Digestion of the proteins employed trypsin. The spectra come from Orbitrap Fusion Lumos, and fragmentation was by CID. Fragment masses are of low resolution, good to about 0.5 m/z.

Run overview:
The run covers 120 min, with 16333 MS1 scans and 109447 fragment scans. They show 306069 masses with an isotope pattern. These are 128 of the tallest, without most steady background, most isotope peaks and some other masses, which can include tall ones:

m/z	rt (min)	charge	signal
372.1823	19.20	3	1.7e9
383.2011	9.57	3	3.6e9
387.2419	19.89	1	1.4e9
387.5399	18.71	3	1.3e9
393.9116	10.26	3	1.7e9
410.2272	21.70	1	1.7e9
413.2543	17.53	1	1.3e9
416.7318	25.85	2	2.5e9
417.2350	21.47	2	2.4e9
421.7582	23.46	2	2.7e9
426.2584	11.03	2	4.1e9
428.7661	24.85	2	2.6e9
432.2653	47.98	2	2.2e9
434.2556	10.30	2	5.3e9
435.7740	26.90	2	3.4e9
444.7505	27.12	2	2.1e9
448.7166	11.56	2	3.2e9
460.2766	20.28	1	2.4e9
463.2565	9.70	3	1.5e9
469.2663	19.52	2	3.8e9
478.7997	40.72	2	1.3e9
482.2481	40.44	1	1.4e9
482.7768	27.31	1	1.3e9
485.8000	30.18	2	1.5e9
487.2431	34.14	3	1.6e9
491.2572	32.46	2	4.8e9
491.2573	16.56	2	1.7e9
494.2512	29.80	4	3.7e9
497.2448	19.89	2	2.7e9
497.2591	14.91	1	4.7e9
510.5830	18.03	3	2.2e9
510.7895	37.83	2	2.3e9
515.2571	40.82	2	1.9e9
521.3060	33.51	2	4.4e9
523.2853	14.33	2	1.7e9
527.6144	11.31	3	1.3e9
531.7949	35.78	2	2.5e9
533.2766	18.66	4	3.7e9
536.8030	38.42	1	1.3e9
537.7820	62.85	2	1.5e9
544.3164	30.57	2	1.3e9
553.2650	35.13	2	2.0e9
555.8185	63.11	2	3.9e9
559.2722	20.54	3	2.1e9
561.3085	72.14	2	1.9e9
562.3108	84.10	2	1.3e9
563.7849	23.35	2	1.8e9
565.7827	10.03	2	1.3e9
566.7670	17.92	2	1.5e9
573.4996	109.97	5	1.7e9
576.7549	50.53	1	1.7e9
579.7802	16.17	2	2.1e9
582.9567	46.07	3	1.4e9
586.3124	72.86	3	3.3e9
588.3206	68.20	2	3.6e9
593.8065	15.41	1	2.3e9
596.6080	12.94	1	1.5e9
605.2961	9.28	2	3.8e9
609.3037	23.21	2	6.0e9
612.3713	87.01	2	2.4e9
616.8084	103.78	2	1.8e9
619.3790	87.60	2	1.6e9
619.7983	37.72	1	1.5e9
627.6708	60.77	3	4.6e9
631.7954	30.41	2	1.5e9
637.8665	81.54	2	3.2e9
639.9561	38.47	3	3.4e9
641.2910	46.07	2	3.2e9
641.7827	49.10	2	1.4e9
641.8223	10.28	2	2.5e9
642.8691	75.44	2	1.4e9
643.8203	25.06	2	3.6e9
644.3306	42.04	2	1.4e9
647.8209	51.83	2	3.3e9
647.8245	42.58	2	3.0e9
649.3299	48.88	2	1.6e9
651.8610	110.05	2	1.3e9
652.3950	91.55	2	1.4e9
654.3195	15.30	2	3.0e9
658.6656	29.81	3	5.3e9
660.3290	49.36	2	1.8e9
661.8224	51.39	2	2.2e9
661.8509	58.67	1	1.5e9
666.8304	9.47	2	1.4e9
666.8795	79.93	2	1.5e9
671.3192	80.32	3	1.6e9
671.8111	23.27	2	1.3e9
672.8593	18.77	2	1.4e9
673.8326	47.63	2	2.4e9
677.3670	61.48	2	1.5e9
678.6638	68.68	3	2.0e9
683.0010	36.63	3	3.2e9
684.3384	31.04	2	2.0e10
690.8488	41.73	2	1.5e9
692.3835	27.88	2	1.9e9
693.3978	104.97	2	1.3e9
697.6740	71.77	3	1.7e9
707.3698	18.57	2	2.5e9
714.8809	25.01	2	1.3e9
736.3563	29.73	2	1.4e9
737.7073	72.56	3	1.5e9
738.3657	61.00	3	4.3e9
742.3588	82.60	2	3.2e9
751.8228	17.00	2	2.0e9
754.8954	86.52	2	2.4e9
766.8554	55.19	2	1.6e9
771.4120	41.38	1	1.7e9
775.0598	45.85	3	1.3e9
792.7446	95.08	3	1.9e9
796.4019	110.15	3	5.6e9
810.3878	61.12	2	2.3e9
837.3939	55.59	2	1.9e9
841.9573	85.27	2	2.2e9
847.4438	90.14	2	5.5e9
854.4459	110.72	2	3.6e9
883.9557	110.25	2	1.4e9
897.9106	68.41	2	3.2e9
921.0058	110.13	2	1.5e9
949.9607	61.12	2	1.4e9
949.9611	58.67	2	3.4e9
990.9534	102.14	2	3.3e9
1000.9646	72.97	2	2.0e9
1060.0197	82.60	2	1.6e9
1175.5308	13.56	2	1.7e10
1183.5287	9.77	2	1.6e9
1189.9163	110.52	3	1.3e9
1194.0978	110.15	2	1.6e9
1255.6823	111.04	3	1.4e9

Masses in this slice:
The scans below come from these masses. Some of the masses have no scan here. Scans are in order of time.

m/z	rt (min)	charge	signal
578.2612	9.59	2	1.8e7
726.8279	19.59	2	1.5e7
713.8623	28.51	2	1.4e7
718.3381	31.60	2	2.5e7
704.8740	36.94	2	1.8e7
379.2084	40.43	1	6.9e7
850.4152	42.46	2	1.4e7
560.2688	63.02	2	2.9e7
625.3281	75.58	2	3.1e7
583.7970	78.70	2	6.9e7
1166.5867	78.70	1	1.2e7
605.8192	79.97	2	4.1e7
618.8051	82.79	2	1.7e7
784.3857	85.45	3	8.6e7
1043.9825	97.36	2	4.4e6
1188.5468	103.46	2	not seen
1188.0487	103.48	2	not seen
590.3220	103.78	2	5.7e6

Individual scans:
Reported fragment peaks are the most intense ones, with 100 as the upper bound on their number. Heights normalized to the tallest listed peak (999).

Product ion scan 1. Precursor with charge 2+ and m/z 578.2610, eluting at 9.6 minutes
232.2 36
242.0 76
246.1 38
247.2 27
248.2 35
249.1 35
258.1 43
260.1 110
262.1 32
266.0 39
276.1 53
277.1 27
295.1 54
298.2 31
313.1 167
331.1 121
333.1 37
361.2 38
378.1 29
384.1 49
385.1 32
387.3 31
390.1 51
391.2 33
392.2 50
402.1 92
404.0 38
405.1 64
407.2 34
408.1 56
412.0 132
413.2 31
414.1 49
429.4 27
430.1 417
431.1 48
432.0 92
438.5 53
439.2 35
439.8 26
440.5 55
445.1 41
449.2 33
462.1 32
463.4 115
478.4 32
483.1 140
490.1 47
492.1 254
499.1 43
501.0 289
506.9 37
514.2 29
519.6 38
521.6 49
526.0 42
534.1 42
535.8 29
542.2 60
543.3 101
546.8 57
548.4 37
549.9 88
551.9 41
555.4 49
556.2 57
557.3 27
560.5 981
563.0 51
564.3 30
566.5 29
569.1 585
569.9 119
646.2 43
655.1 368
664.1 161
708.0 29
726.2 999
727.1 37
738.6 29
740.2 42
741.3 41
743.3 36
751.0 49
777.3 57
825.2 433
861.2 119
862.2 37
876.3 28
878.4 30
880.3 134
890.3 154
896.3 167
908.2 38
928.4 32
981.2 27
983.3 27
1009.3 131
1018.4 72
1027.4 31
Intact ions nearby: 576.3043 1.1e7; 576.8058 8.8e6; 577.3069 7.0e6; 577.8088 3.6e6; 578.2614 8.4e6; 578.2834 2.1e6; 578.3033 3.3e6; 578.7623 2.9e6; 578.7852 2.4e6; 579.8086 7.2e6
Best candidate: DGSAVAYSEEK (0.99)
Fragment assignments: 726.2: y(6), 569.1: p-18(2+), 825.2: y(7), 430.1: b(5), 655.1: y(5), 501.0: b(6), 492.1: y(4), 896.3: y(8), 313.1: b(4)-18, 664.1: b(7), 483.1: b(6)-18, 880.3: b(9), 412.0: b(5)-18, 1009.3: b(10), 331.1: b(4), 260.1: b(3), 402.1: a(5), 242.0: b(3)-18, 405.1: y(3), 276.1: y(2), 431.1: b(5) iso1, 646.2: b(7)-18, 727.1: y(6) iso1, 983.3: y(9)

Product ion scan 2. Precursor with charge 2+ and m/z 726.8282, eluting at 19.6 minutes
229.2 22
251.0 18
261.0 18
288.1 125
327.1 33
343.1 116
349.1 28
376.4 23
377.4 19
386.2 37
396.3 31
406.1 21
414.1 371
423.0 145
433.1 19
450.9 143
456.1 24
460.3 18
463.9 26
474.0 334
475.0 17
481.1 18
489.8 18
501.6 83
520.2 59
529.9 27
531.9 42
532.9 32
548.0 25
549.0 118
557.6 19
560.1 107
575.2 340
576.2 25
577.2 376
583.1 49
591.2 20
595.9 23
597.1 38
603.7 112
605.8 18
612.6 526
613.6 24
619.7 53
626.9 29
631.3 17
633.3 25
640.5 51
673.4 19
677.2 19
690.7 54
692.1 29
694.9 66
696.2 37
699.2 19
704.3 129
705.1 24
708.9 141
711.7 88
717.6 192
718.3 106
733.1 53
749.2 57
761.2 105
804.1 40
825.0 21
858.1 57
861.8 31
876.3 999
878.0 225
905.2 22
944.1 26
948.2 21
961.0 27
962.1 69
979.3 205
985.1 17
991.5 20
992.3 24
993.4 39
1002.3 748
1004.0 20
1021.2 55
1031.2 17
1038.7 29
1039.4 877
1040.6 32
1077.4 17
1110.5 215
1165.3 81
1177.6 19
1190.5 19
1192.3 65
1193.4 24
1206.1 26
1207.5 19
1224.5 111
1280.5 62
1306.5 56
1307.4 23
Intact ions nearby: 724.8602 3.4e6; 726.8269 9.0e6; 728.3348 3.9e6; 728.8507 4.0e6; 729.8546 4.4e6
Best candidate: no reliable match

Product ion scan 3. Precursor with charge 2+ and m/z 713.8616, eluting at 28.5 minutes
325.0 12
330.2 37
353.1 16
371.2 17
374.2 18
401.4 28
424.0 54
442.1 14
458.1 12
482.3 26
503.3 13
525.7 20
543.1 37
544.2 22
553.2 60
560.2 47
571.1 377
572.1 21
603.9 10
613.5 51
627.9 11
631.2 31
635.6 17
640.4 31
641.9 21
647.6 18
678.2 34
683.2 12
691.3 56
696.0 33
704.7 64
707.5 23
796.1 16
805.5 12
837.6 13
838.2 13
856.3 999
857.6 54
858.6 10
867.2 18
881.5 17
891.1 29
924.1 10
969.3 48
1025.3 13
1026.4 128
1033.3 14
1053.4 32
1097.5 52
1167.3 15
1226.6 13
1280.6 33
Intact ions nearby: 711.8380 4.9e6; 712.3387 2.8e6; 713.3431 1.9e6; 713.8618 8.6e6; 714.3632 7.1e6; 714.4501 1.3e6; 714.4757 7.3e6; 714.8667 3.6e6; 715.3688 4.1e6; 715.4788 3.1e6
Best candidate: AEEAGLPQAGENLK (0.99)
Fragment assignments: 856.3: y(8), 571.1: b(6), 1026.4: y(10), 704.7: p-18(2+), 553.2: b(6)-18, 1097.5: y(11), 969.3: y(9), 560.2: y(5), 330.2: b(3), 678.2: y(13)(2+), 1280.6: b(13), 1053.4: b(11), 631.2: y(6), 572.1: b(6) iso1

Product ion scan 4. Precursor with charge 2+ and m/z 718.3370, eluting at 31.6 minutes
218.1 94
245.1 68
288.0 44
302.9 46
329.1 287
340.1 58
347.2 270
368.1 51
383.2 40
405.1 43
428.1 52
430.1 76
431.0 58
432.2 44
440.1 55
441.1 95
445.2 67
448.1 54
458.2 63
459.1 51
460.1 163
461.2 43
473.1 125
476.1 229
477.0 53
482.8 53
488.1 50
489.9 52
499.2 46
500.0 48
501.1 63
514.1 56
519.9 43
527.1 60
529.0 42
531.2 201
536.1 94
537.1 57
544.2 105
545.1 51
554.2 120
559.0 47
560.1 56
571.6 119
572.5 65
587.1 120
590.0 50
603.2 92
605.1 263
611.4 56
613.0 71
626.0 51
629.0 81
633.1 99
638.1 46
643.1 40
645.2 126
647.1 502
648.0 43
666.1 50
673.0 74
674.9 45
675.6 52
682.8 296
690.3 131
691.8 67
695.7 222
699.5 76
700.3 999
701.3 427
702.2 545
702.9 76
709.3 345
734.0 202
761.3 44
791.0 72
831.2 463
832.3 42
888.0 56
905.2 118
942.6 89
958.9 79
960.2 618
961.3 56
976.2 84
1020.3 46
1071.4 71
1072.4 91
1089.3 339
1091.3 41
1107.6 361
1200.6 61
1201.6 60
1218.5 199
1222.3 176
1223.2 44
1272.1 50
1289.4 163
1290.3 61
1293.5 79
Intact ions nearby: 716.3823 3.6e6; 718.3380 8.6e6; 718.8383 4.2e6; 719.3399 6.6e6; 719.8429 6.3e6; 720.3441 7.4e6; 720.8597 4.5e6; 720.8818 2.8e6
Best candidate: AAADFEEGNALEAK (0.99)
Fragment assignments: 960.2: y(9), 702.2: y(7), 647.1: y(12)(2+), 831.2: y(8), 1107.6: y(10), 709.3: p-18(2+), 1089.3: b(11), 682.8: y(13)(2+), 329.1: b(4) or y(3)-18, 347.2: y(3), 605.1: b(6), 476.1: b(5), 734.0: b(7), 531.2: y(5), 1218.5: b(12), 1222.3: y(11), 1289.4: b(13), 460.1: y(4), 645.2: y(6), 587.1: b(6)-18, 554.2: y(10)(2+), 905.2: b(9), 218.1: y(2), 1072.4: b(11)-17, 976.2: b(10), 1293.5: y(12), 791.0: b(8), 1071.4: b(11)-18, 458.2: b(5)-18, 1290.3: b(13) iso1, 514.1: y(5)-17, 961.3: y(9) iso1, 448.1: a(5), 477.0: b(5) iso1, 1223.2: y(11) iso1, 461.2: y(4) iso1, 832.3: y(8) iso1

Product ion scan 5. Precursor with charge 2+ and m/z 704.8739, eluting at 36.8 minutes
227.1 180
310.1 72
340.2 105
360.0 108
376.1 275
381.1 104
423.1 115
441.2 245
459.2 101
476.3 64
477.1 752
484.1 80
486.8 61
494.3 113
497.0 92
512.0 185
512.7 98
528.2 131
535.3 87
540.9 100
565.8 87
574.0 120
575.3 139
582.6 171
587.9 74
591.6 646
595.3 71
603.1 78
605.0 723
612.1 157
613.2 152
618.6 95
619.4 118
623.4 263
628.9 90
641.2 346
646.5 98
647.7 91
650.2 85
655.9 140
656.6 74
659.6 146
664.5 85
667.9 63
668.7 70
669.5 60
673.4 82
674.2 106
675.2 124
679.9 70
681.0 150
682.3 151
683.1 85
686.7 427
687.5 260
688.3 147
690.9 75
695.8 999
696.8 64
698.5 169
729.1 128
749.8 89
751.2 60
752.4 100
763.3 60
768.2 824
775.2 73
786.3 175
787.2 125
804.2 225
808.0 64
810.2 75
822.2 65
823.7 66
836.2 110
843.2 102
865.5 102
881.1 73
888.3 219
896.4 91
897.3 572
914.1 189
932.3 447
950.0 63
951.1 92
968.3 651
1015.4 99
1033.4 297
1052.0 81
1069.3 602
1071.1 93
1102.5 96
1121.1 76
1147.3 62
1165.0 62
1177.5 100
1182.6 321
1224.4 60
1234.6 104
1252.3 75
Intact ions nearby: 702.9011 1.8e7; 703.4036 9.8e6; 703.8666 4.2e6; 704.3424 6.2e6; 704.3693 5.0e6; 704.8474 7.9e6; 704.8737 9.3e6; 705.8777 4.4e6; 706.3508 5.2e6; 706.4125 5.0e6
Best candidate: ILLTAEYQTSNR (0.99)
Fragment assignments: 695.8: p-18(2+), 768.2: y(6), 477.1: y(4), 605.0: y(5), 968.3: y(8), 591.6: y(10)(2+), 1069.3: y(9), 897.3: y(7), 932.3: b(8), 641.2: b(6), 1182.6: y(10), 1033.4: b(9), 376.1: y(3), 441.2: b(4), 804.2: b(7), 512.0: b(5), 227.1: b(2), 786.3: b(7)-18, 423.1: b(4)-18, 340.2: b(3), 1234.6: b(11), 1015.4: b(9)-18, 1102.5: b(10)-18, 535.3: y(9)(2+), 484.1: a(5), 751.2: y(6)-17

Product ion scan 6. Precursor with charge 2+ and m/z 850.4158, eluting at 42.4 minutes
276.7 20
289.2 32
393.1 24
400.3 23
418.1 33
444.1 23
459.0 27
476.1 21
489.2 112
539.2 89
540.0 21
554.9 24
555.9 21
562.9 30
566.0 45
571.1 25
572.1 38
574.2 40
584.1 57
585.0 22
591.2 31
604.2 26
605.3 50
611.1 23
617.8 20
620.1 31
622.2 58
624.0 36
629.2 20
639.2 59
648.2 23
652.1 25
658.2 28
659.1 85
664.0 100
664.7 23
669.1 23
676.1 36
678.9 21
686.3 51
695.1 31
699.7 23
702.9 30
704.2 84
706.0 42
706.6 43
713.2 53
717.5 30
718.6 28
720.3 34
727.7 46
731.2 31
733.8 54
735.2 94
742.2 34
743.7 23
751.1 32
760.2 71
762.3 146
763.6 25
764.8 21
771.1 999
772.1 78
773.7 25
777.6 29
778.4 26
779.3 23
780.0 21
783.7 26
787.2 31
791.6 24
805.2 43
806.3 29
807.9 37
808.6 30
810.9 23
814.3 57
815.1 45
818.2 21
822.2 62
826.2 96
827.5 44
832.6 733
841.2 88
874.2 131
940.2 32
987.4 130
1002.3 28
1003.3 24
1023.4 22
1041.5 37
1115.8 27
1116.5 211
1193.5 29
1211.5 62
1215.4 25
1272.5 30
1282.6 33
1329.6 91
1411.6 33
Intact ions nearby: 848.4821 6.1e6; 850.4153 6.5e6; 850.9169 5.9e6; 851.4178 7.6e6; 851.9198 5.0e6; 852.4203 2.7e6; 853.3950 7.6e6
Best candidate: ASPDGGVELNTGLAENR (0.99)
Fragment assignments: 771.1: y(15)(2+), 1116.5: y(10), 762.3: y(15)-18(2+), 874.2: y(8), 987.4: y(9), 489.2: y(4), 826.2: b(9), 1329.6: y(13), 841.2: p-18(2+), 659.1: y(6), 760.2: y(7), 1211.5: b(13), 584.1: b(7), 713.2: b(8), 742.2: y(7)-18, 1282.6: b(14), 418.1: y(3), 1411.6: b(15), 1272.5: y(12), 1193.5: b(13)-18, 1215.4: y(11), 1023.4: b(11)-18, 585.0: b(7) iso1

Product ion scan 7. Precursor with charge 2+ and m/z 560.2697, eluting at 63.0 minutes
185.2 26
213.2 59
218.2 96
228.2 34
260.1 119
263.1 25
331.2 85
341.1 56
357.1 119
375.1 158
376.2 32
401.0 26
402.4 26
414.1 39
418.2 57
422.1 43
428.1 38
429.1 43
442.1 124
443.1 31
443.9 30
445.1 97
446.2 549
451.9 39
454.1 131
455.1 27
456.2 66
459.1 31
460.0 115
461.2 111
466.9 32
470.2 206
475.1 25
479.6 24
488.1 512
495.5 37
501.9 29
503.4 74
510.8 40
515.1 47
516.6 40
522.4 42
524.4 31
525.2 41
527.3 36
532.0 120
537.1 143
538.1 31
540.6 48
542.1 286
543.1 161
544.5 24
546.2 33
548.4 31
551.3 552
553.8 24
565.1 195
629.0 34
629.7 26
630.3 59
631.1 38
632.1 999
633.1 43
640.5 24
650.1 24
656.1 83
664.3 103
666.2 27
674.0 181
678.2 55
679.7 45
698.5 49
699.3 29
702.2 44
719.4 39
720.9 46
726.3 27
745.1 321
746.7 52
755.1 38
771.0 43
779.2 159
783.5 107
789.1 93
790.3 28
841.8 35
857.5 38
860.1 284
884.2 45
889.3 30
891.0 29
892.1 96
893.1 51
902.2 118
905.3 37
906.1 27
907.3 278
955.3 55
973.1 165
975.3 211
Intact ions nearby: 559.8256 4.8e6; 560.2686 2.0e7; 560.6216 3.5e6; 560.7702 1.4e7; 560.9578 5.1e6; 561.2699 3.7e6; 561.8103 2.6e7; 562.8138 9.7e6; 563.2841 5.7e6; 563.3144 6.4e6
Best candidate: SGDDLWDLAK (0.99)
Fragment assignments: 632.1: y(5), 551.3: p-18(2+), 446.2: y(4), 488.1: b(5) or y(8)(2+), 745.1: y(6), 860.1: y(7), 975.3: y(8), 674.0: b(6), 973.1: b(9), 375.1: b(4), 260.1: b(3), 902.2: b(8), 460.0: a(5), 218.2: y(2), 789.1: b(7), 331.2: y(3), 656.1: b(6)-18, 884.2: b(8)-18, 771.0: b(7)-18, 429.1: y(4)-17, 633.1: y(5) iso1, 428.1: y(4)-18, 376.2: b(4) iso1, 790.3: b(7) iso1

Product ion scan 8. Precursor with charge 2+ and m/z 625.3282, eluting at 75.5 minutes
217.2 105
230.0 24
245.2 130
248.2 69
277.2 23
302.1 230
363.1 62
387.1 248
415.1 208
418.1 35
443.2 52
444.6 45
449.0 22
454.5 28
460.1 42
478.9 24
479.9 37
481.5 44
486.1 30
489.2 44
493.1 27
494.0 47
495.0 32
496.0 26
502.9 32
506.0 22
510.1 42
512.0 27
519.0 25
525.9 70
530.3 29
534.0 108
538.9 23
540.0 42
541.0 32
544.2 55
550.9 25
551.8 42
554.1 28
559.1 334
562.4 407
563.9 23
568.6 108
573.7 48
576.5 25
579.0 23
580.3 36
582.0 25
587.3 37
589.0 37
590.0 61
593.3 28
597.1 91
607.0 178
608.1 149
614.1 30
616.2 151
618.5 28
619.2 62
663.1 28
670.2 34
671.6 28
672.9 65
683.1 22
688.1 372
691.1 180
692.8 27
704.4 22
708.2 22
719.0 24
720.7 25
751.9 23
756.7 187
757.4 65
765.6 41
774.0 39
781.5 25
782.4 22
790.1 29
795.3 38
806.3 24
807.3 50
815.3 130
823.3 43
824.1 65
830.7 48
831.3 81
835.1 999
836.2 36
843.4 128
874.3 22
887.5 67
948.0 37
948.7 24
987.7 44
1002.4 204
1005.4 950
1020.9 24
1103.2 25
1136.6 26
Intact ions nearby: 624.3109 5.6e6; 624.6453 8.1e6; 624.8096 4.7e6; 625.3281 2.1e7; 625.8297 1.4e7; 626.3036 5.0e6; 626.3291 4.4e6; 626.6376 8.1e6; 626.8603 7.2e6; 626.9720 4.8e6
Best candidate: LMGLFEPVDTK (0.99)
Fragment assignments: 835.1: y(7), 1005.4: y(9), 562.4: b(5), 688.1: y(6), 559.1: y(5), 387.1: a(4), 302.1: b(3), 415.1: b(4), 1002.4: b(9), 691.1: b(6), 616.2: p-18(2+), 245.2: b(2), 568.6: y(10)(2+), 217.2: a(2), 248.2: y(2), 887.5: b(8), 363.1: y(3), 544.2: b(5)-18, 836.2: y(7) iso1, 670.2: y(6)-18, 230.0: y(2)-18

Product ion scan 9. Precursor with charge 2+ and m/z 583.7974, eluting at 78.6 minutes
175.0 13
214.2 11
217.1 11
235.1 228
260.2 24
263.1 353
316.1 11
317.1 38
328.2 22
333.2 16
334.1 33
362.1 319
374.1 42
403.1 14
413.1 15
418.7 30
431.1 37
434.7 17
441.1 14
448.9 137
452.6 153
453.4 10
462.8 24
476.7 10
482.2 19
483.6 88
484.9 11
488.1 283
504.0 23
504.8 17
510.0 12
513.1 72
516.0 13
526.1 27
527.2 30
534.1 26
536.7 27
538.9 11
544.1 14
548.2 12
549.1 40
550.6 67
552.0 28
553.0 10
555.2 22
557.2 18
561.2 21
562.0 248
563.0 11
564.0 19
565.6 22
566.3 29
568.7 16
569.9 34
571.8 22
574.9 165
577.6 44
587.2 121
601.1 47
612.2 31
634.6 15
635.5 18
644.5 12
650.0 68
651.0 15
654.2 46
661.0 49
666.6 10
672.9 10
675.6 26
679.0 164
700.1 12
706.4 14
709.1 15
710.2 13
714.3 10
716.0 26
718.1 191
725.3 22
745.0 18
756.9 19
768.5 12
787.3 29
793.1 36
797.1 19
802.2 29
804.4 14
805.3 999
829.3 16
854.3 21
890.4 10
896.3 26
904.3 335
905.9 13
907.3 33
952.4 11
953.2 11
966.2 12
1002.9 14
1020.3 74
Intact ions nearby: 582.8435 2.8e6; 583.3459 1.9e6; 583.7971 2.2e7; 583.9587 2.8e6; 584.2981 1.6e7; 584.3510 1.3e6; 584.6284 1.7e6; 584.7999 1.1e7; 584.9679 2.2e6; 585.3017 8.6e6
Best candidate: DFVSMVNNLK (0.99)
Fragment assignments: 805.3: y(7), 263.1: b(2), 904.3: y(8), 362.1: b(3), 488.1: y(4), 562.0: b(5)-18, 235.1: a(2), 718.1: y(6), 574.9: p-18(2+), 679.0: b(6), 452.6: y(8)(2+), 448.9: b(4), 587.2: y(5), 1020.3: b(9), 661.0: b(6)-18, 374.1: y(3), 431.1: b(4)-18, 793.1: b(7), 907.3: b(8), 334.1: a(3), 787.3: y(7)-18, 526.1: y(9)(2+), 260.2: y(2), 563.0: b(5)-18 iso1

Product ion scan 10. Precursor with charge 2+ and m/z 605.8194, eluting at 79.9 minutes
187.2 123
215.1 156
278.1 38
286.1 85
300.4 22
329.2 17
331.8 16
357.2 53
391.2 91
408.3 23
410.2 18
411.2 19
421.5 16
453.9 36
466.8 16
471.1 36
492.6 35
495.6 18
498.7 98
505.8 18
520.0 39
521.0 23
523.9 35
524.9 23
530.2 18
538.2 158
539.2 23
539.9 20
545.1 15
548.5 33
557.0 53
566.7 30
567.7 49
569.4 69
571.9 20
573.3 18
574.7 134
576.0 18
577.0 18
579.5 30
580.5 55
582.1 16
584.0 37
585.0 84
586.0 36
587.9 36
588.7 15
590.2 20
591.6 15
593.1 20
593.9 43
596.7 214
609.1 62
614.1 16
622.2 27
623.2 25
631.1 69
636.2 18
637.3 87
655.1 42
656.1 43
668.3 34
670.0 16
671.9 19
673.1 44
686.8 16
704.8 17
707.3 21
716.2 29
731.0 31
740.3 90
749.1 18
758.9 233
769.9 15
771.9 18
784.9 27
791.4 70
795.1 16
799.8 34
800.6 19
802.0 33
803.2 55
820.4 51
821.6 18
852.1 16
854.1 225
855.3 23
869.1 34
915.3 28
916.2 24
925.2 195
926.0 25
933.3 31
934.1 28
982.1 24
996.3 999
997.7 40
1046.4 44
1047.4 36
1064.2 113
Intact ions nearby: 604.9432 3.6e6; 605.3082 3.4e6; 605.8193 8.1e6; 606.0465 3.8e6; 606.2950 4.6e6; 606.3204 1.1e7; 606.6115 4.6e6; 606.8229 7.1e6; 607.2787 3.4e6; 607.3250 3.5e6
Best candidate: TLAANMAFLMK (0.99)
Fragment assignments: 996.3: y(9), 854.1: y(7), 596.7: p-18(2+), 925.2: y(8), 538.2: y(4), 215.1: b(2), 187.2: a(2), 1064.2: b(10), 498.7: y(9)(2+), 391.2: y(3), 740.3: y(6), 286.1: b(3), 585.0: b(6)-17, 803.2: b(8)-17, 357.2: b(4), 820.4: b(8), 1046.4: b(10)-18, 673.1: b(7), 656.1: b(7)-17, 278.1: y(2), 586.0: b(6)-17 iso1, 471.1: b(5), 933.3: b(9), 915.3: b(9)-18, 539.2: y(4) iso1, 855.3: y(7) iso1

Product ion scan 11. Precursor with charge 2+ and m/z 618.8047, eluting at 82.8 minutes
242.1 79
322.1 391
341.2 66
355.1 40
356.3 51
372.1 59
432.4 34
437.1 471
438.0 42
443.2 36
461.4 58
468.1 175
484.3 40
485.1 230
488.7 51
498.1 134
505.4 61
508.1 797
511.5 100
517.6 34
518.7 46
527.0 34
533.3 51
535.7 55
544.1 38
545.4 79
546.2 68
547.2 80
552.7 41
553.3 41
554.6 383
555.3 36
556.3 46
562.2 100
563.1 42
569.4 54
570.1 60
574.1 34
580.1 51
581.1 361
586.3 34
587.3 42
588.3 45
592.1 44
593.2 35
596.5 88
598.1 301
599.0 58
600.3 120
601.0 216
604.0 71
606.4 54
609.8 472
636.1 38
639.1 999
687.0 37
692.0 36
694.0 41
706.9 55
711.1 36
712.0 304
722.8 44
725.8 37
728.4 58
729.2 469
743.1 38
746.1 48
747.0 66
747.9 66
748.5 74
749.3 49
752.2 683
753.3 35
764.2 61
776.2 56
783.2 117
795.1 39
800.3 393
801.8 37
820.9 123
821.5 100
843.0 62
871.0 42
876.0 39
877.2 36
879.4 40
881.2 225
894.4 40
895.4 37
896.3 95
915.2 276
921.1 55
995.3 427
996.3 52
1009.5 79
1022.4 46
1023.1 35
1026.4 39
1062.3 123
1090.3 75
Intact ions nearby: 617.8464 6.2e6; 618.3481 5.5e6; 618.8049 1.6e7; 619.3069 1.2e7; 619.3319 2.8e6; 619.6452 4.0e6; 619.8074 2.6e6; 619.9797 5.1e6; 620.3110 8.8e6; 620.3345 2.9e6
Best candidate: GAINELMADFR (0.99)
Fragment assignments: 639.1: y(5), 508.1: y(4), 752.2: y(6), 609.8: p-18(2+), 437.1: y(3), 729.2: b(7), 995.3: y(8), 800.3: b(8), 322.1: y(2), 554.6: y(9)(2+), 598.1: b(6), 915.2: b(9), 485.1: b(5), 881.2: y(7), 468.1: b(5)-17, 498.1: y(8)(2+), 1062.3: b(10), 783.2: b(8)-17, 599.0: b(6) iso1, 996.3: y(8) iso1, 580.1: b(6)-18, 438.0: y(3) iso1, 753.3: y(6) iso1

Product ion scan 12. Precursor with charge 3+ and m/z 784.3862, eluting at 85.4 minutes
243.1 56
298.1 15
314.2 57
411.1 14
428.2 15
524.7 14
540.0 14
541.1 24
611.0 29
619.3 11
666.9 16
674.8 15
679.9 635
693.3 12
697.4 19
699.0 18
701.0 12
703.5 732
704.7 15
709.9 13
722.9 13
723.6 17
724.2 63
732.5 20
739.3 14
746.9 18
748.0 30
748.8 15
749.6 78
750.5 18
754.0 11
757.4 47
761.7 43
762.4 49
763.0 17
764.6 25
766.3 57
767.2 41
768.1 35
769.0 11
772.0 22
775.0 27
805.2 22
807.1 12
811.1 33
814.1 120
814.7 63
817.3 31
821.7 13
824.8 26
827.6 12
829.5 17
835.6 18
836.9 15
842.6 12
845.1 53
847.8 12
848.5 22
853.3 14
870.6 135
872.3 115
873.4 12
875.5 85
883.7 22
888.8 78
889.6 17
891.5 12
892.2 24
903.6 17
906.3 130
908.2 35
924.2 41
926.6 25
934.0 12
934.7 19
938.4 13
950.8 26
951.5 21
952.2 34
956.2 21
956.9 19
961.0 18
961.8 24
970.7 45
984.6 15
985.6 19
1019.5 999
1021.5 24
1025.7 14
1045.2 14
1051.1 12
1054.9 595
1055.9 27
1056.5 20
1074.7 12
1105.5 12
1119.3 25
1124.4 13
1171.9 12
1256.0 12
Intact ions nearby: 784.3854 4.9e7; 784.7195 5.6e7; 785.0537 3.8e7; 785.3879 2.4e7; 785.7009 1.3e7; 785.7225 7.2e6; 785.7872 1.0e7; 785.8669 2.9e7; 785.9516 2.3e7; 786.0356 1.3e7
Best candidate: LEAPEAIESNIYVMTEEERK (0.95)
Fragment assignments: 1019.5: y(17)(2+), 703.5: y(18)(3+), 679.9: y(17)(3+), 1054.9: y(18)(2+), 870.6: y(14)(2+), 906.3: y(15)(2+), 814.1: y(13)(2+), 724.2: b(7), 314.2: b(3), 243.1: b(2), 1021.5: y(8), 772.0: b(14)-18(2+), 951.5: b(17)-18(2+)

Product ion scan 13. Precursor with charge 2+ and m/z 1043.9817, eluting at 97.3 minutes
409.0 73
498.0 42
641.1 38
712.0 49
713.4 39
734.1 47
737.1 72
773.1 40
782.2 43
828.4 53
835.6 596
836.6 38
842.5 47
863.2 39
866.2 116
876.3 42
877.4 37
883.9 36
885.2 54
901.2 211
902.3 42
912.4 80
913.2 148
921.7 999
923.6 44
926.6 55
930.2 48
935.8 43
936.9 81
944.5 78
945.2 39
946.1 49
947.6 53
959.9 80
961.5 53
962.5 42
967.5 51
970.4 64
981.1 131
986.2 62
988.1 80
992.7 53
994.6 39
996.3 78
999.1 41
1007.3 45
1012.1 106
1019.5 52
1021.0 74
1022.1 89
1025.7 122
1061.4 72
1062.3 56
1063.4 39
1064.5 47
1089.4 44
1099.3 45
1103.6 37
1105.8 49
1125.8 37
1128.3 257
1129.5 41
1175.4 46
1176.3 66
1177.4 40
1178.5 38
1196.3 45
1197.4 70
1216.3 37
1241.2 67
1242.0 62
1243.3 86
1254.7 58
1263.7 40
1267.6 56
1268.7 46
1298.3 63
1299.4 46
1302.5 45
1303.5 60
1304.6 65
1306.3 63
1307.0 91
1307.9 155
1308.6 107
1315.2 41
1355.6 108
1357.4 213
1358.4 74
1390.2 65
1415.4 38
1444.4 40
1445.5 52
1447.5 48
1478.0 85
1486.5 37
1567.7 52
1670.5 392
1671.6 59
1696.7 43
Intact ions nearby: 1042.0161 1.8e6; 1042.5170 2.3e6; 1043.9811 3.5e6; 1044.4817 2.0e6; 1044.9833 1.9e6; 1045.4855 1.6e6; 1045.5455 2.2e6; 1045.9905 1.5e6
Best candidate: VVSMPSMNIFDEQEAAYR (0.99)
Fragment assignments: 835.6: y(14)(2+), 1670.5: y(14), 1128.3: y(9), 901.2: y(15)(2+), 981.1: y(8), 866.2: y(7), 1355.6: y(11), 409.0: y(3), 737.1: y(6), 1671.6: y(14) iso1, 1089.4: b(10)-17, 1129.5: y(9) iso1, 1486.5: y(12)

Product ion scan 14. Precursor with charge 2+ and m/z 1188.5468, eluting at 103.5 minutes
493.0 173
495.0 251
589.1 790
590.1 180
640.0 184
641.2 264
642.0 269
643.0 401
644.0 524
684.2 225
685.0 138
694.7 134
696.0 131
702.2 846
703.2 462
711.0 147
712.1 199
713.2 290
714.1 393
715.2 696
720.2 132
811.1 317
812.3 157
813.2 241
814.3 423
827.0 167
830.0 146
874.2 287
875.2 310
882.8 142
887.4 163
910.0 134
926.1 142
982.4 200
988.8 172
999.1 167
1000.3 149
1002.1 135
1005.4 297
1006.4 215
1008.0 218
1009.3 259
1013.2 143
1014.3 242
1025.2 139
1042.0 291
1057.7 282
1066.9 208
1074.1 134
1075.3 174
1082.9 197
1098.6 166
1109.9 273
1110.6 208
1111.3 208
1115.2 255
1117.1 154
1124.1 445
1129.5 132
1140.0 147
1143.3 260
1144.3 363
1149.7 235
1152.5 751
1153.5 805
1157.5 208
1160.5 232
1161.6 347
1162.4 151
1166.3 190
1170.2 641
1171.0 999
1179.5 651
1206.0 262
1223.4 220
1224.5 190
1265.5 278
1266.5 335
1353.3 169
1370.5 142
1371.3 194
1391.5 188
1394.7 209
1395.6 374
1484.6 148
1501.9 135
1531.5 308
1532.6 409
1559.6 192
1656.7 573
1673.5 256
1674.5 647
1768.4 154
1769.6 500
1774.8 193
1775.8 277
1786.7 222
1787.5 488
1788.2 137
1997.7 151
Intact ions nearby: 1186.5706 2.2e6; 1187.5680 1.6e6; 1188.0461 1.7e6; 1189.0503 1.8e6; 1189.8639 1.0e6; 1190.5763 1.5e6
Best candidate: ENDEIN[Deamidated]EHEIFMGDLPLMTK (0.60); or EN[Deamidated]DEINEHEIFMGDLPLMTK (0.15); or ENDEINEHEIFMGDLPLMTK selected as M+1 (0.10)
Fragment assignments (best match): 702.2: y(6), 589.1: y(5), 1152.5: y(10), 1179.5: p-18(2+), 1674.5: b(14), 1769.6: b(15)-18, 1787.5: b(15), 703.2: y(6) iso1, 1124.1: y(19)(2+), 1531.5: y(13), 1005.4: y(9), 874.2: y(8), 1265.5: y(11), 1775.8: y(15), 1009.3: y(17)(2+), 684.2: y(6)-18, 1006.4: y(9) iso1, 1394.7: y(12), 1111.3: b(9), 1066.9: y(18)(2+), 982.4: b(8), 1371.3: b(11), 1559.6: b(13), 590.1: y(5) iso1, 1353.3: b(11)-18, 827.0: b(7)-18, 1997.7: b(17), 1484.6: b(12)-18

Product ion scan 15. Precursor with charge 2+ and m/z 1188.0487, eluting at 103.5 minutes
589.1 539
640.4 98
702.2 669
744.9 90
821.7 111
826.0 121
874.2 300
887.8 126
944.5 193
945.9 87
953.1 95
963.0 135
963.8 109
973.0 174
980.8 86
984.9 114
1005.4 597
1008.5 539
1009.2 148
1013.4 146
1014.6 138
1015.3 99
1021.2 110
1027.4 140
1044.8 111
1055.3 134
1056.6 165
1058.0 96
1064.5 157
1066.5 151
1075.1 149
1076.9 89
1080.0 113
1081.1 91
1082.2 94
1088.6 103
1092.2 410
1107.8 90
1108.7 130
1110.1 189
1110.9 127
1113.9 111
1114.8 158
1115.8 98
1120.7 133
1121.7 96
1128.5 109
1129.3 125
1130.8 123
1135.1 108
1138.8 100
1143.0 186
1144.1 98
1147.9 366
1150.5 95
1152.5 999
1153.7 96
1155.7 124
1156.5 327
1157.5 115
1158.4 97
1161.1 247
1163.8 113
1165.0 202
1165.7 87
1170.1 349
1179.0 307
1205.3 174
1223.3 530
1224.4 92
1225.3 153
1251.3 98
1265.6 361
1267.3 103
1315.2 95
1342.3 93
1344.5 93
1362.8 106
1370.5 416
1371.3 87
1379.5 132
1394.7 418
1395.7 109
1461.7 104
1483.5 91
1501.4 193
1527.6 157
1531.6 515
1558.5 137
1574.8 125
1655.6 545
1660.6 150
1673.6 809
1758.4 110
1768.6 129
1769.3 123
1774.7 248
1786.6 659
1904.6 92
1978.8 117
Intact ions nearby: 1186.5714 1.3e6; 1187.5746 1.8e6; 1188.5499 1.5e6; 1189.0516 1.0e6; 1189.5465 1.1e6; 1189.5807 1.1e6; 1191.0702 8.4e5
Best candidate: ENDEINEHEIFMGDLPLMTK (0.99)
Fragment assignments: 1152.5: y(10), 1673.6: b(14), 702.2: y(6), 1786.6: b(15), 1005.4: y(9), 1655.6: b(14)-18, 589.1: y(5), 1223.3: b(10), 1531.6: y(13), 1394.7: y(12), 1370.5: b(11), 1092.2: b(9)-18, 1265.6: y(11), 1179.0: p-18(2+), 874.2: y(8), 1774.7: y(15), 1501.4: b(12), 944.5: y(16)(2+), 1110.1: b(9), 1205.3: b(10)-18, 1066.5: y(18)(2+), 1660.6: y(14), 1558.5: b(13), 1768.6: b(15)-18, 887.8: y(15)(2+), 1978.8: b(17)-18, 1395.7: y(12) iso1, 1082.2: a(9), 1224.4: b(10) iso1, 1483.5: b(12)-18, 1371.3: b(11) iso1

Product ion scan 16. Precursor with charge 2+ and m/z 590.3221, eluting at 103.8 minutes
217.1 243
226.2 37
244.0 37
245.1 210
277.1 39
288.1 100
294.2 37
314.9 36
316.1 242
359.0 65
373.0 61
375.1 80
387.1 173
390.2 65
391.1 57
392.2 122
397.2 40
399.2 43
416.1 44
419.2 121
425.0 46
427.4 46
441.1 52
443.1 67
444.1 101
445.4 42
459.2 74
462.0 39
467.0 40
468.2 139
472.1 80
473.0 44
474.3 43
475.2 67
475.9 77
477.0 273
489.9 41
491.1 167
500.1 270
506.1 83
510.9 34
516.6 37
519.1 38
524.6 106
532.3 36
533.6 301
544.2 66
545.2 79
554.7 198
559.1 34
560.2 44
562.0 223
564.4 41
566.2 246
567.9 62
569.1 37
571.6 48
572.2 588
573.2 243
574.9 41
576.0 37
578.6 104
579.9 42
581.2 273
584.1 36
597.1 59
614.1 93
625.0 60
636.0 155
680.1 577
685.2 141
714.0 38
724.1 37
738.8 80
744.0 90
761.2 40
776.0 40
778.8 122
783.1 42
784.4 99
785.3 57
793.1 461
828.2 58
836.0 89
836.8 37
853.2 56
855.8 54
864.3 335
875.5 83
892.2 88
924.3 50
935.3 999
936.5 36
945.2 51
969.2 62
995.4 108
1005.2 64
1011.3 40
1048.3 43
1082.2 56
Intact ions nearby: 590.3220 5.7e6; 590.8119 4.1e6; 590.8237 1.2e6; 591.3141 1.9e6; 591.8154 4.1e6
Best candidate: MLAALNFMLR (0.99)
Fragment assignments: 935.3: y(8), 680.1: y(5), 793.1: y(6), 864.3: y(7), 581.2: p-18(2+), 500.1: b(5), 566.2: y(4), 217.1: a(2), 316.1: b(3), 245.1: b(2), 387.1: b(4), 468.2: y(8)(2+), 419.2: y(3), 288.1: y(2) or a(3), 614.1: b(6), 892.2: b(8), 359.0: a(4), 597.1: b(6)-17, 761.2: b(7), 936.5: y(8) iso1

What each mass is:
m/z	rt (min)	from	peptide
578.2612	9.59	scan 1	DGSAVAYSEEK
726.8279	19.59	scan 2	no label
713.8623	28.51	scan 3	AEEAGLPQAGENLK
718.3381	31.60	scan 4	AAADFEEGNALEAK
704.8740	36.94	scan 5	ILLTAEYQTSNR
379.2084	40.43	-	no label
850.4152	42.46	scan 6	ASPDGGVELNTGLAENR
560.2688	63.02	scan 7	SGDDLWDLAK
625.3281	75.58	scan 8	LMGLFEPVDTK
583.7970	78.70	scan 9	DFVSMVNNLK
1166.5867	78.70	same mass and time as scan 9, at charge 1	DFVSMVNNLK
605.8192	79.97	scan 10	TLAANMAFLMK
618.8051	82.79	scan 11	GAINELMADFR
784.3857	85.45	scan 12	LEAPEAIESNIYVMTEEERK
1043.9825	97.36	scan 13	VVSMPSMNIFDEQEAAYR
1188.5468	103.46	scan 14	ENDEIN[Deamidated]EHEIFMGDLPLMTK (uncertain)
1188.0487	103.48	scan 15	ENDEINEHEIFMGDLPLMTK
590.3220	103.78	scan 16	MLAALNFMLR